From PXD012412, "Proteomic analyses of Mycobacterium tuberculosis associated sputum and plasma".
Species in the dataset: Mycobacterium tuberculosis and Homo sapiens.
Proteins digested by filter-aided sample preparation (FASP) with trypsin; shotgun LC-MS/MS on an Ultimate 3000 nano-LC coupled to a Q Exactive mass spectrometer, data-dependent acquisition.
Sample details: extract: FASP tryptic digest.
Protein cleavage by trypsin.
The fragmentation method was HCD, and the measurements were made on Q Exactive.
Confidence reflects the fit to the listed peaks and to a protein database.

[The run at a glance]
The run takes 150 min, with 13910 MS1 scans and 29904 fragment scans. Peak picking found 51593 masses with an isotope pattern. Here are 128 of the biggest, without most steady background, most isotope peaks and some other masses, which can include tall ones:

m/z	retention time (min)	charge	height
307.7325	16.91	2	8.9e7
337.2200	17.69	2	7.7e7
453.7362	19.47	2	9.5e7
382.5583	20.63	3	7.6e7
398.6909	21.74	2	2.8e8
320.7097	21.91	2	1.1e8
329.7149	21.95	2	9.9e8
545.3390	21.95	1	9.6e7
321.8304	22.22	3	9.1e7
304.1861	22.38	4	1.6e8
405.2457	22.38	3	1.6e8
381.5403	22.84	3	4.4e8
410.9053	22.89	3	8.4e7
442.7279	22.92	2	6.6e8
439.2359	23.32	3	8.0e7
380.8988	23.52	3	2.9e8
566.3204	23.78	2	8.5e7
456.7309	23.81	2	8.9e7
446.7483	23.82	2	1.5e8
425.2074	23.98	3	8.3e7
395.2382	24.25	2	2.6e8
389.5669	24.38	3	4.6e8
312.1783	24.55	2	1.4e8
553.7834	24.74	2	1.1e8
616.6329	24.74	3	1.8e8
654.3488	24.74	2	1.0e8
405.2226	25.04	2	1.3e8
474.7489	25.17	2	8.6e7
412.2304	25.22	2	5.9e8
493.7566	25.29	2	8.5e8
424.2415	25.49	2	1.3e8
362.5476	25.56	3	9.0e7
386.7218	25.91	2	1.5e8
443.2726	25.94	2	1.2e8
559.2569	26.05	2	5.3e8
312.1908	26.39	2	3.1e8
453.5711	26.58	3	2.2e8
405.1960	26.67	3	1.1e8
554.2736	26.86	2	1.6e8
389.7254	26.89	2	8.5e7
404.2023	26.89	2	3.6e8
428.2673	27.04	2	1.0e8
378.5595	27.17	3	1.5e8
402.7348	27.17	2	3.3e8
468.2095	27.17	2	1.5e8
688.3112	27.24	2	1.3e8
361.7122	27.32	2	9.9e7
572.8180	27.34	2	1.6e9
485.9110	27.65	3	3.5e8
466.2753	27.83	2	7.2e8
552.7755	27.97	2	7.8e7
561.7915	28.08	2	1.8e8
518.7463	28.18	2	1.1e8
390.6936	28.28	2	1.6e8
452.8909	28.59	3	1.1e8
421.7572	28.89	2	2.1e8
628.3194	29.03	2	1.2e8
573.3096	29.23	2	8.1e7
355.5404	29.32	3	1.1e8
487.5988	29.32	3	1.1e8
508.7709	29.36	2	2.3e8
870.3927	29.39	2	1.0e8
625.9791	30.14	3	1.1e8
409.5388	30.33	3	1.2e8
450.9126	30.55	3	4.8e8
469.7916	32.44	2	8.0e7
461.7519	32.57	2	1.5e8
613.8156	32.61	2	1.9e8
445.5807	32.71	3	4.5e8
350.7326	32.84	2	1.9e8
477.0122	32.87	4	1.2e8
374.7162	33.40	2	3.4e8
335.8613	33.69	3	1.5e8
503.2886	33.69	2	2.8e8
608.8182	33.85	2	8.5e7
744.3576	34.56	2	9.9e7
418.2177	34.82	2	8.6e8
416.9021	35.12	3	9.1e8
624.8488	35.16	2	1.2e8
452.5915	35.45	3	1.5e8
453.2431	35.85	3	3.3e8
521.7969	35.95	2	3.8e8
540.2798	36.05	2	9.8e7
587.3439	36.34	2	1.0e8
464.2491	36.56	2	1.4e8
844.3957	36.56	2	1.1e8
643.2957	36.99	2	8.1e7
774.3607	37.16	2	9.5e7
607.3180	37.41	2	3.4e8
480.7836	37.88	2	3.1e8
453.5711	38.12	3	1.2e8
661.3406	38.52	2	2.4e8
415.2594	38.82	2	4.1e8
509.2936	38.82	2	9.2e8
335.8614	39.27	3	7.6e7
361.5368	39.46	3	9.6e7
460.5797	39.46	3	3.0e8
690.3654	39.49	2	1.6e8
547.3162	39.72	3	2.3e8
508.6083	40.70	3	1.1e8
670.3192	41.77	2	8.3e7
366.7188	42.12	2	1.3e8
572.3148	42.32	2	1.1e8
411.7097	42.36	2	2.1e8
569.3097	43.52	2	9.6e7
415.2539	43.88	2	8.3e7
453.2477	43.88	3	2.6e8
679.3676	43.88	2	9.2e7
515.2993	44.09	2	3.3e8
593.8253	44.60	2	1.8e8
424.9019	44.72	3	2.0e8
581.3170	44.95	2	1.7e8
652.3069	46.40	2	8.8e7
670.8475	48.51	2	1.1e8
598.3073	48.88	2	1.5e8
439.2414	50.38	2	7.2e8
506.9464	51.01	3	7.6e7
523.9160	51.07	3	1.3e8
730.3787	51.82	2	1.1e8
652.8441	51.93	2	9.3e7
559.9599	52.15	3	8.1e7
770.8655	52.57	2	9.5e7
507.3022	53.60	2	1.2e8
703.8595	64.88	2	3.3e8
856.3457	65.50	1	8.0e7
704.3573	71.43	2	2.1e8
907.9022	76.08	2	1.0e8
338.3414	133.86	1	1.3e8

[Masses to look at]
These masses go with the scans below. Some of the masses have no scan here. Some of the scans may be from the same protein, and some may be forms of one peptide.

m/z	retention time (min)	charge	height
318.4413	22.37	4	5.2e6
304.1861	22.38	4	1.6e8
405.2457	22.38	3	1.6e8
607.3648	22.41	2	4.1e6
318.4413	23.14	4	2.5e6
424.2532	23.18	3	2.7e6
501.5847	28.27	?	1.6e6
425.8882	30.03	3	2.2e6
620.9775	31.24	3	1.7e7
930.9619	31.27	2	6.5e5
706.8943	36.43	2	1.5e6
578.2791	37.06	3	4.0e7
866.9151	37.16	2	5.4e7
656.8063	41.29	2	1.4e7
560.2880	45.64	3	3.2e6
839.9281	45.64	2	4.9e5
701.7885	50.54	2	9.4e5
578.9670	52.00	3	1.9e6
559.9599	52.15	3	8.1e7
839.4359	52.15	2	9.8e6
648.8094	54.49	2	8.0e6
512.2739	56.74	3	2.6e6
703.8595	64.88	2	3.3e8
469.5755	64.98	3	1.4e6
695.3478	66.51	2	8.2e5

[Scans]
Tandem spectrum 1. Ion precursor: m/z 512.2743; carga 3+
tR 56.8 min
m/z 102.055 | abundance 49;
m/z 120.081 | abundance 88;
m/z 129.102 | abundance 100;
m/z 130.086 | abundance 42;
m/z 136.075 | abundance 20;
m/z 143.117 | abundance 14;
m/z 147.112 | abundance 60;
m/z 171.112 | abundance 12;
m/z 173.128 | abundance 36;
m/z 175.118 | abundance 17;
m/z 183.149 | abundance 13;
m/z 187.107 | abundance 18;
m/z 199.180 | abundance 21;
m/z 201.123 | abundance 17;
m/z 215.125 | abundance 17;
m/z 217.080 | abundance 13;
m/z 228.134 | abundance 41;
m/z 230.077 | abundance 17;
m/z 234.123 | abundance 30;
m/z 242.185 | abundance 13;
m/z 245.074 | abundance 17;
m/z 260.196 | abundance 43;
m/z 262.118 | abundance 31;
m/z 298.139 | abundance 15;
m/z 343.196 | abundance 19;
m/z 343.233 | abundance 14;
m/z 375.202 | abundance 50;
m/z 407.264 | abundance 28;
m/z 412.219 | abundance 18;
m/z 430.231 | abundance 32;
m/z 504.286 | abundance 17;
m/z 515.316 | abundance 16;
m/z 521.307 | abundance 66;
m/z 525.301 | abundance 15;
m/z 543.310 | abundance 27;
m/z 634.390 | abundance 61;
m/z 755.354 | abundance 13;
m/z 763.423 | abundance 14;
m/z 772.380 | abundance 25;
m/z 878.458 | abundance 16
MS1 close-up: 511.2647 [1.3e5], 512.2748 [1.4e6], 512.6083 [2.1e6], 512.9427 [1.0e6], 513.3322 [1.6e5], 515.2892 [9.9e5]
Interpreted peaks: 147.11 y1, 260.20 y2, 407.26 y3, 521.31 y4, 634.39 y5, 878.46 y7, 343.20 b3, 430.23 b4, 543.31 b5, 772.38 b7, 129.10 y1-H2O, 130.09 y1-NH3, 242.19 y2-H2O, 412.22 b4-H2O, 525.30 b5-H2O, 755.35 b7-NH3, 515.32 a5, 173.13 internal SL-CO, 201.12 internal SL, 217.08 internal DE-CO, 228.13 internal LN, 230.08 internal ND, 234.12 internal NF-CO, 245.07 internal DE, 262.12 internal NF, 375.20 internal INF, 102.06 immonium E, 120.08 immonium F
Peptide call: KVDSLNDEINFLK (high)

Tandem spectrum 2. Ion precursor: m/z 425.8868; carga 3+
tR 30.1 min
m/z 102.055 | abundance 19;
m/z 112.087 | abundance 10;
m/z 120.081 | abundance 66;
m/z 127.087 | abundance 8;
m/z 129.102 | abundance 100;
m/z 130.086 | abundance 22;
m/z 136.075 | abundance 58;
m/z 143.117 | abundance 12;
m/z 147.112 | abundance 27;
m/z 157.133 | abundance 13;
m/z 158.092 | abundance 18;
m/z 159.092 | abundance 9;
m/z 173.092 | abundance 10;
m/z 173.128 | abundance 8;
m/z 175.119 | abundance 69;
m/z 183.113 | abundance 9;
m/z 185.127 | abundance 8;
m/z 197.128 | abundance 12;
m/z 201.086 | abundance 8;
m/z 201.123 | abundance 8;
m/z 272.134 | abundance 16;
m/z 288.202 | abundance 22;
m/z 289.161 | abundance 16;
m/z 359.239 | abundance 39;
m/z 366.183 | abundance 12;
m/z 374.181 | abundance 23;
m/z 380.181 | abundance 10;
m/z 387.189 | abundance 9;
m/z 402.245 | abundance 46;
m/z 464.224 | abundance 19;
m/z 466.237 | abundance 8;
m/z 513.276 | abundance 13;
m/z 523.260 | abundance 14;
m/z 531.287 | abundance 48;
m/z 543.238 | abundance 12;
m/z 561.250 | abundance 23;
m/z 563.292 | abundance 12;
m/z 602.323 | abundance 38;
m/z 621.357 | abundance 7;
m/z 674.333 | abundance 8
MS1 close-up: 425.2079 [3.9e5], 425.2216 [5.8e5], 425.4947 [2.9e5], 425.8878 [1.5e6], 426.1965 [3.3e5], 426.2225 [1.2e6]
Interpreted peaks: 175.12 y1, 289.16 y2, 402.25 y3, 531.29 y4, 602.32 y5, 173.09 b3^2, 561.25 b5, 674.33 b6, 158.09 y1-NH3, 272.13 y2-NH3, 513.28 y4-H2O, 543.24 b5-H2O, 102.06 immonium E, 112.09 immonium R-NH3
Peptide call: N(deam)TKSEIAELNR (fairly high)

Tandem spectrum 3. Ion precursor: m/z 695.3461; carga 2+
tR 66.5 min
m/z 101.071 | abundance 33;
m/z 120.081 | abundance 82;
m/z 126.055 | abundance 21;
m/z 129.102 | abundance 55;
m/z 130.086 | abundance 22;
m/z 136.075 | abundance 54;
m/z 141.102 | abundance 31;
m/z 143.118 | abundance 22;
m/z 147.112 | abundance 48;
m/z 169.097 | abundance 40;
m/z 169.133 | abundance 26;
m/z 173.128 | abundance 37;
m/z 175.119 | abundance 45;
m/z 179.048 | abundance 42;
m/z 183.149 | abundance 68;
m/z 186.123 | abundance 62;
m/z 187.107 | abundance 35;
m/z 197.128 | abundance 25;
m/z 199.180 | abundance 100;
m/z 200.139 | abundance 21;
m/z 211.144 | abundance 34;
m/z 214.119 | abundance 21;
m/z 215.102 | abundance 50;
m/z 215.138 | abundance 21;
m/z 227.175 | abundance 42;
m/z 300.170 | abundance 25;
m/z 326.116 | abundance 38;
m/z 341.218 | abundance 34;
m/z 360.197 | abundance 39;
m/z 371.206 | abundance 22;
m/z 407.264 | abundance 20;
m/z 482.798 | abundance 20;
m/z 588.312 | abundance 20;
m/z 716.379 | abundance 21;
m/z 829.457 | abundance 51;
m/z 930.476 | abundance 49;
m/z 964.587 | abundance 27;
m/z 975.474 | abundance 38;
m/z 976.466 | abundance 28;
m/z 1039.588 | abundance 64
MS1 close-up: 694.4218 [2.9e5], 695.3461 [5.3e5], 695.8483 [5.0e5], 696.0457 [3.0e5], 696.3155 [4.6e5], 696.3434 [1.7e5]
Interpreted peaks: 147.11 y1, 407.26 y3, 975.47 y8, 215.10 b2, 129.10 y1-H2O, 130.09 y1-NH3, 187.11 a2, 120.08 immonium F
Peptide call: VDSLN(-nh3)DEINFLK (very low) or VDSLNDEIN(-nh3)FLK (very low)

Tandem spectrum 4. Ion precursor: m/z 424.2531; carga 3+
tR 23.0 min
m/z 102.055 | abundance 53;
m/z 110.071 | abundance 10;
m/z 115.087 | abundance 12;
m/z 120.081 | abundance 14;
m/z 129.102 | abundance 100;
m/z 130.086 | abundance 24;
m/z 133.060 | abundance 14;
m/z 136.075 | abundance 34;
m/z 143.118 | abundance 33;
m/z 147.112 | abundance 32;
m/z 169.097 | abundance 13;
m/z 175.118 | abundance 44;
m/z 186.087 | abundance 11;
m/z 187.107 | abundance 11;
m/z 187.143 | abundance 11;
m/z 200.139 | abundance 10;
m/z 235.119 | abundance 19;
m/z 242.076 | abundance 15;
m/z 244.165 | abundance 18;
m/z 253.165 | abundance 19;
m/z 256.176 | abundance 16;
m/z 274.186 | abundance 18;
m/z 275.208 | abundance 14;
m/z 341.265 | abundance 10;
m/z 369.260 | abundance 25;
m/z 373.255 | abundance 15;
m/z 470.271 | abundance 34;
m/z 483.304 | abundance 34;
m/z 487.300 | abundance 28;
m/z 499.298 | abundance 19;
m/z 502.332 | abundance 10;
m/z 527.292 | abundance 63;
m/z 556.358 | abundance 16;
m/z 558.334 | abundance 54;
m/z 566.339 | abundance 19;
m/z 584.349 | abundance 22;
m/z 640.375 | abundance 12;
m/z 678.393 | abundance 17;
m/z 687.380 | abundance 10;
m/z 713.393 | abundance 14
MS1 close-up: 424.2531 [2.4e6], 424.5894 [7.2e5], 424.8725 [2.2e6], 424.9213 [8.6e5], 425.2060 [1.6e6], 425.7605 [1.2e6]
Interpreted peaks: 147.11 y1, 275.21 y2, 502.33 y4, 527.29 b4, 640.38 b5, 129.10 y1-H2O, 130.09 y1-NH3, 253.17 b2-NH3, 499.30 a4, 102.06 immonium E
Peptide call: LRAE(cam)IENIKK (medium)

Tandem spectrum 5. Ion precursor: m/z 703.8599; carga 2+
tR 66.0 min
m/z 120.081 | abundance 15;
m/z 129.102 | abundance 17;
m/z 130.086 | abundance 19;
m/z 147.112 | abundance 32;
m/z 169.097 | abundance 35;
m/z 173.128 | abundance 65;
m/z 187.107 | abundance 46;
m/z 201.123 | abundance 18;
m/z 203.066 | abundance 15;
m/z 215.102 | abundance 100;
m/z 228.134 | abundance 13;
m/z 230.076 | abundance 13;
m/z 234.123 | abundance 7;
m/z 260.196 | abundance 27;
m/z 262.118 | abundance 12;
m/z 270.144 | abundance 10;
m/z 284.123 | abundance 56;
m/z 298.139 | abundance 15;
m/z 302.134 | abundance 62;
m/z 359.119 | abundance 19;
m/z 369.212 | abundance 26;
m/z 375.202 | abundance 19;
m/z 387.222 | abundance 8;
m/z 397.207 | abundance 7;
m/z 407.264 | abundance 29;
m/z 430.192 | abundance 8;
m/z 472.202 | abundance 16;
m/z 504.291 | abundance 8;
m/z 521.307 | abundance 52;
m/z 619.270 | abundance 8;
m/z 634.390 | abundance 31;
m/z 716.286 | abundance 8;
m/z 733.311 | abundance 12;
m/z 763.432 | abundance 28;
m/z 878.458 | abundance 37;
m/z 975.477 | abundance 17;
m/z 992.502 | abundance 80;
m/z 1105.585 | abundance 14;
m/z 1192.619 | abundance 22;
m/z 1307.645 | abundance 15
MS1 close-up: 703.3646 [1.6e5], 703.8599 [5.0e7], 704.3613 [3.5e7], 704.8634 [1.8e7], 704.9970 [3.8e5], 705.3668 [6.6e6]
Relative to scan 1, this peptide measures about 128.10 Da lighter. Recurring here: scan 1's y1, y2, y3, y4, y5 and y7. Moved by the same mass: scan 1's b3 to 215.10 (b2 here), b4 to 302.13 (b3 here).
Interpreted peaks: 147.11 y1, 260.20 y2, 407.26 y3, 521.31 y4, 634.39 y5, 763.43 y6, 878.46 y7, 992.50 y8, 1105.59 y9, 1192.62 y10, 1307.65 y11, 215.10 b2, 302.13 b3, 129.10 y1-H2O, 130.09 y1-NH3, 975.48 y8-NH3, 284.12 b3-H2O, 397.21 b4-H2O, 187.11 a2, 173.13 internal SL-CO, 201.12 internal SL, 203.07 internal DS, 228.13 internal LN, 230.08 internal ND, 234.12 internal NF-CO, 262.12 internal NF, 359.12 internal NDE, 375.20 internal INF, 430.19 internal DSLN, 472.20 internal LNDE, 120.08 immonium F
Peptide call: VDSLNDEINFLK (high)

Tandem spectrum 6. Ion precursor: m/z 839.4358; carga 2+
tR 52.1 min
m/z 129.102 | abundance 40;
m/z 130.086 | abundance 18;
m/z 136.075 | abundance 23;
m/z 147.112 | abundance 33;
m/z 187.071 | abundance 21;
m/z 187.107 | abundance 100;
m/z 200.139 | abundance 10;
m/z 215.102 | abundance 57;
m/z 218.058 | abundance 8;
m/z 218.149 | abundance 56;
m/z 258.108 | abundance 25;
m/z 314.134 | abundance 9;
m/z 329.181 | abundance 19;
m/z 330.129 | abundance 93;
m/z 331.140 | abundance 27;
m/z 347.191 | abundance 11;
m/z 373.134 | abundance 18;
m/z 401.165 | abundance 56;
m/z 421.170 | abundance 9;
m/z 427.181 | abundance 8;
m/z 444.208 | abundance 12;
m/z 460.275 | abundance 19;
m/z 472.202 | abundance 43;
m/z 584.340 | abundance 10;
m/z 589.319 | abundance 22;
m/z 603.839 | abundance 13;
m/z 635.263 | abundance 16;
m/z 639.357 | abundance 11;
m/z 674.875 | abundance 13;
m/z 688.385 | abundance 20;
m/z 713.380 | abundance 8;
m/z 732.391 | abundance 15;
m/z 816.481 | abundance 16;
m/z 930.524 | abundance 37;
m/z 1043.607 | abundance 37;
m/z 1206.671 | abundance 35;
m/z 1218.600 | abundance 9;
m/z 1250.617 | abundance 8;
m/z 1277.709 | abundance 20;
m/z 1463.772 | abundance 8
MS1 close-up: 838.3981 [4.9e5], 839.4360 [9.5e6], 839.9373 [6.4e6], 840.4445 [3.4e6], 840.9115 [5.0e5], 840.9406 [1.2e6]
Interpreted peaks: 147.11 y1, 218.15 y2, 347.19 y3, 460.28 y4, 589.32 y5, 688.39 y6, 816.48 y7, 930.52 y8, 1043.61 y9, 1206.67 y10, 603.84 y10^2, 1277.71 y11, 639.36 y11^2, 674.88 y12^2, 1463.77 y13, 732.39 y13^2, 215.10 b2, 330.13 b3, 401.17 b4, 472.20 b5, 635.26 b6, 1218.60 b11, 129.10 y1-H2O, 130.09 y1-NH3, 200.14 y2-H2O, 329.18 y3-H2O, 187.11 a2, 444.21 a5, 187.07 internal DA, 258.11 internal DAA, 421.17 internal DAAY, 136.08 immonium Y
Peptide call: DVDAAYLNKVELEAK (high)

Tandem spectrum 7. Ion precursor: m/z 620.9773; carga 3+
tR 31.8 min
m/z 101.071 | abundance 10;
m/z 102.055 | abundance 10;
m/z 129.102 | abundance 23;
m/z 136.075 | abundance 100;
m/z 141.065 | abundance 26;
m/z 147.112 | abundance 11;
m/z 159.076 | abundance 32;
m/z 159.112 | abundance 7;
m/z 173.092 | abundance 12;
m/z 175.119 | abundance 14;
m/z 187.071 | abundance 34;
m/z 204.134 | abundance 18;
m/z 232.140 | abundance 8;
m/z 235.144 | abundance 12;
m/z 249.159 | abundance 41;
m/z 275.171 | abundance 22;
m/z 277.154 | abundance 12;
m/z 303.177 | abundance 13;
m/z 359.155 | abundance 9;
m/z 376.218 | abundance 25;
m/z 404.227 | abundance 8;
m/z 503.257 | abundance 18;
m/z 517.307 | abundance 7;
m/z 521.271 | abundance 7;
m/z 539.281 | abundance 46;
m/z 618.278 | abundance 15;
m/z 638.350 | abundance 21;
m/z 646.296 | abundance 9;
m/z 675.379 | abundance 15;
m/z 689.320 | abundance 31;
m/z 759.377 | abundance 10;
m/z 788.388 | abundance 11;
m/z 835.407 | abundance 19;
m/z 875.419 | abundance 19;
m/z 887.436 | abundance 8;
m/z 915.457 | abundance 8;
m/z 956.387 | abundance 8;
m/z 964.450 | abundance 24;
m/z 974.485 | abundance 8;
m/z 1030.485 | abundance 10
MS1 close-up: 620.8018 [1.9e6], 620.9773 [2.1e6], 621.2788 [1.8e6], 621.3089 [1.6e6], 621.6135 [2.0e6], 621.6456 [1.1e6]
Interpreted peaks: 175.12 y1, 303.18 y2, 503.26 y4, 618.28 y5, 689.32 y6, 788.39 y7, 875.42 y8, 974.49 y9, 646.30 b5, 759.38 b6, 887.44 b7, 101.07 immonium Q, 102.06 immonium E
Peptide call: KQC(cam)QTLQVSVADAEQR (high)

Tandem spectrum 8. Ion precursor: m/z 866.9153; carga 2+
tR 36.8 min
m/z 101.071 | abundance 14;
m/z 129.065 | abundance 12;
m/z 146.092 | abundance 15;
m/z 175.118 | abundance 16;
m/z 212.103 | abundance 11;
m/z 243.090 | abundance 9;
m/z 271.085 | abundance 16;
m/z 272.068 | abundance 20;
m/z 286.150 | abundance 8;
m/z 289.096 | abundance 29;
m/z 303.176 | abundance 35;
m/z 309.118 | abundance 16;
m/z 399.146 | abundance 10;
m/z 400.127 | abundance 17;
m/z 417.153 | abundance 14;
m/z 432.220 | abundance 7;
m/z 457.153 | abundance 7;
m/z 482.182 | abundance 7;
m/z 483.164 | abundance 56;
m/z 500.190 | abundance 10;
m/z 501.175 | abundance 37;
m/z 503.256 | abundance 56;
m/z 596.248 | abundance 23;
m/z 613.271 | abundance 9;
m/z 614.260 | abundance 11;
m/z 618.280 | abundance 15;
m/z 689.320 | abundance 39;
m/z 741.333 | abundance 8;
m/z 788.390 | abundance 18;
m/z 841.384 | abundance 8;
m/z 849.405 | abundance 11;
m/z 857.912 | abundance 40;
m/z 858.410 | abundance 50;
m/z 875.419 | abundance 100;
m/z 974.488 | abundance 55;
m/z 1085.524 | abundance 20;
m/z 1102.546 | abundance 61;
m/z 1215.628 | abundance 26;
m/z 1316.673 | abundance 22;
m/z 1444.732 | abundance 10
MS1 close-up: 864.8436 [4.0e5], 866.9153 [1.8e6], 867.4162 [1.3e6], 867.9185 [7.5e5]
Relative to scan 7, the neutral mass is about 128.09 Da lighter. Recurring here: that scan's y1, y2, y4, y5, y6, y7, y8 and y9.
Interpreted peaks: 175.12 y1, 303.18 y2, 432.22 y3, 503.26 y4, 618.28 y5, 689.32 y6, 788.39 y7, 875.42 y8, 974.49 y9, 1102.55 y10, 1215.63 y11, 1316.67 y12, 1444.73 y13, 289.10 b2, 417.15 b3, 858.41 b7, 286.15 y2-NH3, 1085.52 y10-NH3, 271.09 b2-H2O, 272.07 b2-NH3, 399.15 b3-H2O, 400.13 b3-NH3, 500.19 b4-H2O, 501.18 b4-NH3, 613.27 b5-H2O, 614.26 b5-NH3, 741.33 b6-H2O, 841.38 b7-NH3, 101.07 a1, 857.91 p-H2O^2
Peptide call: QC(cam)QTLQVSVADAEQR (high)

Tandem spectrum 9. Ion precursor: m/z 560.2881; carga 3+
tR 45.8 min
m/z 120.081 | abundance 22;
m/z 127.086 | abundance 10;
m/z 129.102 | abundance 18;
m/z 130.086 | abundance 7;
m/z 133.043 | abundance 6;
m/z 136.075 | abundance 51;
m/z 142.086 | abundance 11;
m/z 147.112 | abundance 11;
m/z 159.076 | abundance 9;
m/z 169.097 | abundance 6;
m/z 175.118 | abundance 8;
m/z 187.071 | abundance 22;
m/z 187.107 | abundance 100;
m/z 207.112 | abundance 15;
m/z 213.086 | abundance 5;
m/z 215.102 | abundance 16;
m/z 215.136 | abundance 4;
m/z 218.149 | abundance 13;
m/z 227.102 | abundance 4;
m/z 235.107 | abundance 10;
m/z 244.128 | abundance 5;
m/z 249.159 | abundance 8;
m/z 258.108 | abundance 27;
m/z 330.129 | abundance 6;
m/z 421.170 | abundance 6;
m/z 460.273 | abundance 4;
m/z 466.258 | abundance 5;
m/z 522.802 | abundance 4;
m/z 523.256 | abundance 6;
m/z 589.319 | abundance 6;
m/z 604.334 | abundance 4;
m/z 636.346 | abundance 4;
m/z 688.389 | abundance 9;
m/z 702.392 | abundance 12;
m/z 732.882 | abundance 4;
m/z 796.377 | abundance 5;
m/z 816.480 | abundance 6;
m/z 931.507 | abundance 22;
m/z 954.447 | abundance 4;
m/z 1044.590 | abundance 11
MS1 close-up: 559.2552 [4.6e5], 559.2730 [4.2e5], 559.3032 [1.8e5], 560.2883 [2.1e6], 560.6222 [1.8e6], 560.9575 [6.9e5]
Relative to scan 6, this peptide measures about 0.99 Da heavier. The peaks in common include scan 6's b2, b3, y1, y2, y4, y5, y6 and y7. Moved by the same mass, divided by the ion's charge: that scan's y8 to 931.51, y9 to 1044.59, y10^2 to 604.33, y13^2 to 732.88.
Interpreted peaks: 147.11 y1, 218.15 y2, 460.27 y4, 589.32 y5, 688.39 y6, 816.48 y7, 931.51 y8, 466.26 y8^2, 1044.59 y9, 522.80 y9^2, 604.33 y10^2, 732.88 y13^2, 215.10 b2, 330.13 b3, 129.10 y1-H2O, 130.09 y1-NH3, 187.11 a2, 159.08 internal DA-CO, 187.07 internal DA, 207.11 internal AY-CO, 235.11 internal AY, 244.13 internal N(deam)K, 258.11 internal DAA, 421.17 internal DAAY, 136.08 immonium Y
Peptide call: DVDAAYLN(deam)KVELEAK (high)

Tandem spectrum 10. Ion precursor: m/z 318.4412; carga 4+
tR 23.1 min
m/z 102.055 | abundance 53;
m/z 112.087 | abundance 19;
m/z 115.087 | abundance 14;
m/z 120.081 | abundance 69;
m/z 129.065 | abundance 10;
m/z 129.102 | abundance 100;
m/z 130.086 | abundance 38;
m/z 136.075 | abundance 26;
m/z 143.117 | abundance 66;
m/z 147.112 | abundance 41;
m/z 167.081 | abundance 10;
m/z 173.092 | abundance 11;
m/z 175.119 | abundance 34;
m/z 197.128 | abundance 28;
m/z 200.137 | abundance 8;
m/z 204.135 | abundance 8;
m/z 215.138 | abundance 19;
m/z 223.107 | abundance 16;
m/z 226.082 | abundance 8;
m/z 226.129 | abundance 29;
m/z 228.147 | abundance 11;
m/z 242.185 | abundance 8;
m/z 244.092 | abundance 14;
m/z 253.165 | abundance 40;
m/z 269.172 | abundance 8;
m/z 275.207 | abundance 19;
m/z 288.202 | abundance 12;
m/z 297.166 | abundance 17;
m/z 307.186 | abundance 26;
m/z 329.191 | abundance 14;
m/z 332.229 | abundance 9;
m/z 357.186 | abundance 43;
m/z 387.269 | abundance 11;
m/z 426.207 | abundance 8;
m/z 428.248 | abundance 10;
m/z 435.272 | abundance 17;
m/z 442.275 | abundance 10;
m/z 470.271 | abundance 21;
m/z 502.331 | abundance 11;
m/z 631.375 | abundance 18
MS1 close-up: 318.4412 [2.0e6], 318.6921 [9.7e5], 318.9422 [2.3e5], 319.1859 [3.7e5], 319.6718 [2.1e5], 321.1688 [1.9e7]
Interpreted peaks: none made
Peptide call: not identified

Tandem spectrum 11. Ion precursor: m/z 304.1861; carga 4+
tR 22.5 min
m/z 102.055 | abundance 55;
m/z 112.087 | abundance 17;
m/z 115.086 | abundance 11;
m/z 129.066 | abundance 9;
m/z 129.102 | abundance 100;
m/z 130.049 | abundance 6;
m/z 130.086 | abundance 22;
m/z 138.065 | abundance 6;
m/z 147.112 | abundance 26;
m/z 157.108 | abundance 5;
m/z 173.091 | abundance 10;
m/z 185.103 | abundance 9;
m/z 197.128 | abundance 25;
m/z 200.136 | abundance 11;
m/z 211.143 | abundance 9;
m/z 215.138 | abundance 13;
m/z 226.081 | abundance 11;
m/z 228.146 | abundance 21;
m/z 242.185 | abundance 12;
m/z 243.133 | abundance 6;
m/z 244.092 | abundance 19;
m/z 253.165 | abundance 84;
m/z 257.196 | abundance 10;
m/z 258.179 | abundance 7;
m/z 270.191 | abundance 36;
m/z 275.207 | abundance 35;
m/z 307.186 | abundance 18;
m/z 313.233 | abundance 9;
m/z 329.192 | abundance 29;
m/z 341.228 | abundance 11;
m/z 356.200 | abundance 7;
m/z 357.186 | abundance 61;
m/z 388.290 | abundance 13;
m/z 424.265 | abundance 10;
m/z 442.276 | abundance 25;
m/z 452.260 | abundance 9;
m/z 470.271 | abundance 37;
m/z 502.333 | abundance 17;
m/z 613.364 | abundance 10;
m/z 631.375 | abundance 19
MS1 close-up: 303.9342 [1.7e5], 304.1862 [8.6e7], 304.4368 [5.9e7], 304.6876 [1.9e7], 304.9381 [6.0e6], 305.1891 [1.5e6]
Interpreted peaks: 147.11 y1, 275.21 y2, 388.29 y3, 502.33 y4, 631.38 y5, 270.19 b2, 341.23 b3, 470.27 b4, 129.10 y1-H2O, 130.09 y1-NH3, 257.20 y2-H2O, 258.18 y2-NH3, 613.36 y5-H2O, 307.19 y5-H2O^2, 253.17 b2-NH3, 452.26 b4-H2O, 313.23 a3, 442.28 a4, 215.14 internal EI-CO, 226.08 internal EN-H2O, 228.15 internal RA, 242.19 internal IK, 243.13 internal EI, 244.09 internal EN, 357.19 internal RAE, 102.06 immonium E, 112.09 immonium R-NH3
Peptide call: LRAEIENIKK (high)

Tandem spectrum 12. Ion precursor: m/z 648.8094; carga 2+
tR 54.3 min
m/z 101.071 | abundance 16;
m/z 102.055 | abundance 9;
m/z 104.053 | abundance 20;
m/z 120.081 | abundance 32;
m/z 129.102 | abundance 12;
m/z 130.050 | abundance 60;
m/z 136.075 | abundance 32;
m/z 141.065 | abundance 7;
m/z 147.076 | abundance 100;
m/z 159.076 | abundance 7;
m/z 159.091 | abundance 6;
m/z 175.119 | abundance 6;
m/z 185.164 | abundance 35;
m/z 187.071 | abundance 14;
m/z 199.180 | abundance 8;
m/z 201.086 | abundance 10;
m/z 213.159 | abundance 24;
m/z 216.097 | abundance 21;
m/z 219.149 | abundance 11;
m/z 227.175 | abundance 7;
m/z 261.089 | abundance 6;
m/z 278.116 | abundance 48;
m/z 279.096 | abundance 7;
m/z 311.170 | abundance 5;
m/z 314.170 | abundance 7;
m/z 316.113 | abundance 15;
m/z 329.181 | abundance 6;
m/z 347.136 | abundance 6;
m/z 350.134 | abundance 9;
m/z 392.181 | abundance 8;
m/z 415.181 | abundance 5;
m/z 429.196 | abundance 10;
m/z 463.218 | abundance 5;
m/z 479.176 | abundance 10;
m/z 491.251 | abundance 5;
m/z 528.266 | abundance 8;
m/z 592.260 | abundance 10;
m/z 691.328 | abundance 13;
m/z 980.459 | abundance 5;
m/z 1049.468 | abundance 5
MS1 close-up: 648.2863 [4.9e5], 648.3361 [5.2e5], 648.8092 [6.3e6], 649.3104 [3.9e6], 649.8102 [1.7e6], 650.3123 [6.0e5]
Interpreted peaks: 147.08 y1, 278.12 y2, 213.16 b2, 491.25 b4, 691.33 b6, 130.05 y1-NH3, 261.09 y2-NH3, 185.16 a2, 159.08 internal DA-CO, 187.07 internal DA, 201.09 internal AE, 216.10 internal SQ, 279.10 internal YD, 311.17 internal LSQ-H2O, 314.17 internal AEL, 316.11 internal DAE, 329.18 internal LSQ, 347.14 internal SQM, 350.13 internal YDA, 392.18 internal LYD, 429.20 internal DAEL, 463.22 internal LYDA, 479.18 internal YDAE, 101.07 immonium Q, 102.06 immonium E, 104.05 immonium M, 136.08 immonium Y
Peptide call: VLYDAELSQMQ (high)

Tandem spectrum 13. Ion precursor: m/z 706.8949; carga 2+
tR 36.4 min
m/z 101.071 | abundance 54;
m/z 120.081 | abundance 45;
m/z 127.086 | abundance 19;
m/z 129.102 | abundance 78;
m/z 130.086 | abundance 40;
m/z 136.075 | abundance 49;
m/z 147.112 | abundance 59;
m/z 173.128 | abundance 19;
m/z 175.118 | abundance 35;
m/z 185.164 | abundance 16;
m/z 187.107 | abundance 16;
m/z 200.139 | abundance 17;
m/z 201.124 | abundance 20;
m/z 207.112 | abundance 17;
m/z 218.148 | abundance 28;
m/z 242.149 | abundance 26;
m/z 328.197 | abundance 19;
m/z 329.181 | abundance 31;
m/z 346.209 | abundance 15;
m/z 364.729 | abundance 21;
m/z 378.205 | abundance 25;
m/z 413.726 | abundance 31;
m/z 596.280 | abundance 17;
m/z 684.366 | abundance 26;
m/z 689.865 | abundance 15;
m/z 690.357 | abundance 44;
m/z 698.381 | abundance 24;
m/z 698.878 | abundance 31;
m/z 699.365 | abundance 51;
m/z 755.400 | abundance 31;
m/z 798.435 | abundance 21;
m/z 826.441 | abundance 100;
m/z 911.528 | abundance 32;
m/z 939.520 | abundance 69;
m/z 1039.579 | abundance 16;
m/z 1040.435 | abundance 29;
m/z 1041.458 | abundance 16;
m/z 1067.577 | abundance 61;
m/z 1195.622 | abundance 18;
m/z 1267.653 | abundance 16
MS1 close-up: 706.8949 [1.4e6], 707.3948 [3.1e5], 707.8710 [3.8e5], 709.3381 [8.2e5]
Interpreted peaks: 147.11 y1, 218.15 y2, 346.21 y3, 684.37 b5, 755.40 b6, 378.21 b6^2, 826.44 b7, 413.73 b7^2, 939.52 b8, 1067.58 b9, 1195.62 b10, 129.10 y1-H2O, 130.09 y1-NH3, 200.14 y2-H2O, 201.12 y2-NH3, 328.20 y3-H2O, 329.18 y3-NH3, 911.53 a8, 1039.58 a9, 698.38 p-NH3^2, 242.15 internal LQ, 101.07 immonium Q, 698.88 p-NH3^2 13C
Peptide call: RVELE(cam)AALQQAK (very low) or RVE(cam)LEAALQQAK (very low) or (cam)-RVELEAALQQAK (very low)

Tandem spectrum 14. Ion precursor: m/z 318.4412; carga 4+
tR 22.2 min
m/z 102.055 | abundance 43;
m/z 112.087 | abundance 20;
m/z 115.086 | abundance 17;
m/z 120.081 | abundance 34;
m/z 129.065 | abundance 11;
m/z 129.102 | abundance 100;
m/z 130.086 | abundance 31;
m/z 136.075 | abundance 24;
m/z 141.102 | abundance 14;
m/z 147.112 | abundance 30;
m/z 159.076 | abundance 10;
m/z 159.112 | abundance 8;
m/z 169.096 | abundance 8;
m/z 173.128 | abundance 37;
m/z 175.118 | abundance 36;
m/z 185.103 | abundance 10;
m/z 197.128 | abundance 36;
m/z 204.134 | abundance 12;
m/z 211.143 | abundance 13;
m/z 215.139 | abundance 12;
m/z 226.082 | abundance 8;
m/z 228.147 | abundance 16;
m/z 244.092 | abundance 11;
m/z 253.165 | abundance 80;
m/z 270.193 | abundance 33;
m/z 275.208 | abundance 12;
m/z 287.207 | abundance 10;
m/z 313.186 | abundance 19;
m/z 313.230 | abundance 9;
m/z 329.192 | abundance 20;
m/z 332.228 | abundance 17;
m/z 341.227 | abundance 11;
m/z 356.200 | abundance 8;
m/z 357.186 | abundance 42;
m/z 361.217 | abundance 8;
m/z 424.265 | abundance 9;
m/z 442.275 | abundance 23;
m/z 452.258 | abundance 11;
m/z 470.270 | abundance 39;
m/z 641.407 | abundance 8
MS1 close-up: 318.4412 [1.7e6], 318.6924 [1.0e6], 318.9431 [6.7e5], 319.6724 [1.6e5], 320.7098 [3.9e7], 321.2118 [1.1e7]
Interpreted peaks: 147.11 y1, 275.21 y2, 270.19 b2, 341.23 b3, 470.27 b4, 129.10 y1-H2O, 130.09 y1-NH3, 253.17 b2-NH3, 452.26 b4-H2O, 313.23 a3, 442.28 a4, 357.19 internal RAE, 102.06 immonium E, 112.09 immonium R-NH3
Peptide call: LRAEIE(cam)NIKK (very low) or LRAEIENIK(cam)K (very low)

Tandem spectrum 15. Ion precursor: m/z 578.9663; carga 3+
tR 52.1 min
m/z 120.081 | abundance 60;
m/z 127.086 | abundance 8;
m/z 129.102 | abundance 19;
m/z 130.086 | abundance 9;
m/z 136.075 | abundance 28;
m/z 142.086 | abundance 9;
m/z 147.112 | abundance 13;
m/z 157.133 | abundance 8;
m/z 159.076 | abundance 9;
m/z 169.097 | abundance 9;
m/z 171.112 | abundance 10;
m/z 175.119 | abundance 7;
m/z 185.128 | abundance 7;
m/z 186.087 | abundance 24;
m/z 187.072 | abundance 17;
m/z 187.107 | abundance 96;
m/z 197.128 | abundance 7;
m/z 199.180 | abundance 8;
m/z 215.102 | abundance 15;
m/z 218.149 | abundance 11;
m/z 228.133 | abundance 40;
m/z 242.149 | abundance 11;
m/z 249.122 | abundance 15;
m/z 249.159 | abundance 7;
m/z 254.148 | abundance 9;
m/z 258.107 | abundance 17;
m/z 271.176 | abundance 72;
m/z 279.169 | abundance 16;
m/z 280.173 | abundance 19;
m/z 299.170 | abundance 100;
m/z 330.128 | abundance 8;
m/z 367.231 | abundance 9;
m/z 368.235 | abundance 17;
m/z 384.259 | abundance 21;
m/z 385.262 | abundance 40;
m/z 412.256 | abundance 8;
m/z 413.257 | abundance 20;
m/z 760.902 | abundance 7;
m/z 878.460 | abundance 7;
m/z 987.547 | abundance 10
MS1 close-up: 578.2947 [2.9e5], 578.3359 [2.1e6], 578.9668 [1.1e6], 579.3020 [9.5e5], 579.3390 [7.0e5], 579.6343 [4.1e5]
Interpreted peaks: 147.11 y1, 218.15 y2, 987.55 y8, 760.90 y13^2, 215.10 b2, 330.13 b3, 129.10 y1-H2O, 130.09 y1-NH3, 187.11 a2, 258.11 internal DAA, 136.08 immonium Y
Peptide call: DVDAAYLNKVELE(cam)AK (very low) or DVDAAYLNKVE(cam)LEAK (very low) or DVDAAYLNK(cam)VELEAK (very low)

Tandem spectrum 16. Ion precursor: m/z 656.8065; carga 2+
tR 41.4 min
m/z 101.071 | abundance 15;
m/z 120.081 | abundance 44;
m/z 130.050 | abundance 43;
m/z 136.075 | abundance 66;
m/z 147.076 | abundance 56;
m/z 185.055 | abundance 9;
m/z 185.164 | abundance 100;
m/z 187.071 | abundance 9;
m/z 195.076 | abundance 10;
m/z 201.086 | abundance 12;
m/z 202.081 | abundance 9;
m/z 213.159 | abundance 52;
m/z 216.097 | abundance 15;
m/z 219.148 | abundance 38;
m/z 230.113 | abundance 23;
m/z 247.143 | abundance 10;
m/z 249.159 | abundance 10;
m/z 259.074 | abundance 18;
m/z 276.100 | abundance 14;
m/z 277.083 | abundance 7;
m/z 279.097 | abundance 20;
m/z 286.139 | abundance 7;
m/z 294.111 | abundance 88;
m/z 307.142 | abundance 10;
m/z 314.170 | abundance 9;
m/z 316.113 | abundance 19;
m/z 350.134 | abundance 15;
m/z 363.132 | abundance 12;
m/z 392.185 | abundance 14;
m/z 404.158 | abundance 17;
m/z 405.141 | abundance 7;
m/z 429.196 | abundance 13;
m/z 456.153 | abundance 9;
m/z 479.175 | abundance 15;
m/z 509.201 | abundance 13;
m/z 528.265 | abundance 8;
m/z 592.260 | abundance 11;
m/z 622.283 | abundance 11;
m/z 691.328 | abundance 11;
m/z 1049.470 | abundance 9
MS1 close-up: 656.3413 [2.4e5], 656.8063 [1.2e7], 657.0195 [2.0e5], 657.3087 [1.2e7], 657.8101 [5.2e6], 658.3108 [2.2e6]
Against scan 12, the neutral mass is about 15.99 Da heavier. The peaks in common include that scan's b2, b6 and y1. Shifted by that mass: scan 12's y2 to 294.11.
Interpreted peaks: 147.08 y1, 294.11 y2, 509.20 y4, 622.28 y5, 213.16 b2, 691.33 b6, 130.05 y1-NH3, 230.11 y2-CH4SO, 276.10 y2-H2O, 277.08 y2-NH3, 404.16 y3-H2O, 405.14 y3-NH3, 185.16 a2, 187.07 internal DA, 201.09 internal AE, 216.10 internal SQ, 279.10 internal YD, 314.17 internal AEL, 316.11 internal DAE, 350.13 internal YDA, 363.13 internal SQM(ox), 429.20 internal DAEL, 479.18 internal YDAE, 101.07 immonium Q, 136.08 immonium Y
Peptide call: VLYDAELSQM(ox)Q (high)

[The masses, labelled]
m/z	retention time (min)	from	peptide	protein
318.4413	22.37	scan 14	LRAEIE(cam)NIKK (only a guess)	KRT4 (or a close relative), a contaminant, if the peptide is right
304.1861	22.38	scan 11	LRAEIENIKK	KRT4 (or a close relative), a contaminant
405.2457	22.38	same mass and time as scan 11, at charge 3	LRAEIENIKK	KRT4 (or a close relative), a contaminant
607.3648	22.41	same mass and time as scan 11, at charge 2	LRAEIENIKK	KRT4 (or a close relative), a contaminant
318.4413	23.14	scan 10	no label	-
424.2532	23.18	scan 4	LRAE(cam)IENIKK (uncertain)	KRT4 (or a close relative), a contaminant, if the peptide is right
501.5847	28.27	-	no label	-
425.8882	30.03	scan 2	N(deam)TKSEIAELNR	KRT4 (or a close relative), a contaminant
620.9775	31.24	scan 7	KQC(cam)QTLQVSVADAEQR	KRT4 (or a close relative), a contaminant
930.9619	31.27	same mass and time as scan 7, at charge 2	KQC(cam)QTLQVSVADAEQR	KRT4 (or a close relative), a contaminant
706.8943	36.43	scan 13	RVELE(cam)AALQQAK (only a guess)	KRT4 (or a close relative), a contaminant, if the peptide is right
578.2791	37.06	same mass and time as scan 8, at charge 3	QC(cam)QTLQVSVADAEQR	KRT4 (or a close relative), a contaminant
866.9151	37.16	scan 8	QC(cam)QTLQVSVADAEQR	KRT4 (or a close relative), a contaminant
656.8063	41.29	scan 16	VLYDAELSQM(ox)Q	KRT4 (or a close relative), a contaminant
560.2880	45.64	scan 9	DVDAAYLN(deam)KVELEAK	KRT4 (or a close relative), a contaminant
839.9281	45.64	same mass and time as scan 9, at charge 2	DVDAAYLN(deam)KVELEAK	KRT4 (or a close relative), a contaminant
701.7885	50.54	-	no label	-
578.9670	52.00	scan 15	DVDAAYLNKVELE(cam)AK (only a guess)	KRT4 (or a close relative), a contaminant, if the peptide is right
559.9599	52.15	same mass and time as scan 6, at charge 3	DVDAAYLNKVELEAK	KRT4 (or a close relative), a contaminant
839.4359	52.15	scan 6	DVDAAYLNKVELEAK	KRT4 (or a close relative), a contaminant
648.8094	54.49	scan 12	VLYDAELSQMQ	KRT4 (or a close relative), a contaminant
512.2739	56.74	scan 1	KVDSLNDEINFLK	KRT4 (or a close relative), a contaminant
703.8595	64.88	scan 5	VDSLNDEINFLK	KRT4 (or a close relative), a contaminant
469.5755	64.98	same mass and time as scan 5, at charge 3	VDSLNDEINFLK	KRT4 (or a close relative), a contaminant
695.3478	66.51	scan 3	VDSLN(-nh3)DEINFLK (only a guess)	KRT4 (or a close relative), a contaminant, if the peptide is right

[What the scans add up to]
- Scans 1, 2, 5, 6, 7, 8, 9, 11, 12 and 16: 8 peptides of Keratin, type II cytoskeletal 4 (KRT4, P19013), a common contaminant. These scans cover residues 247-284, 350-360 and 365-389 of its 520 residues. Scans 3, 4, 13, 14 and 15 may belong here too.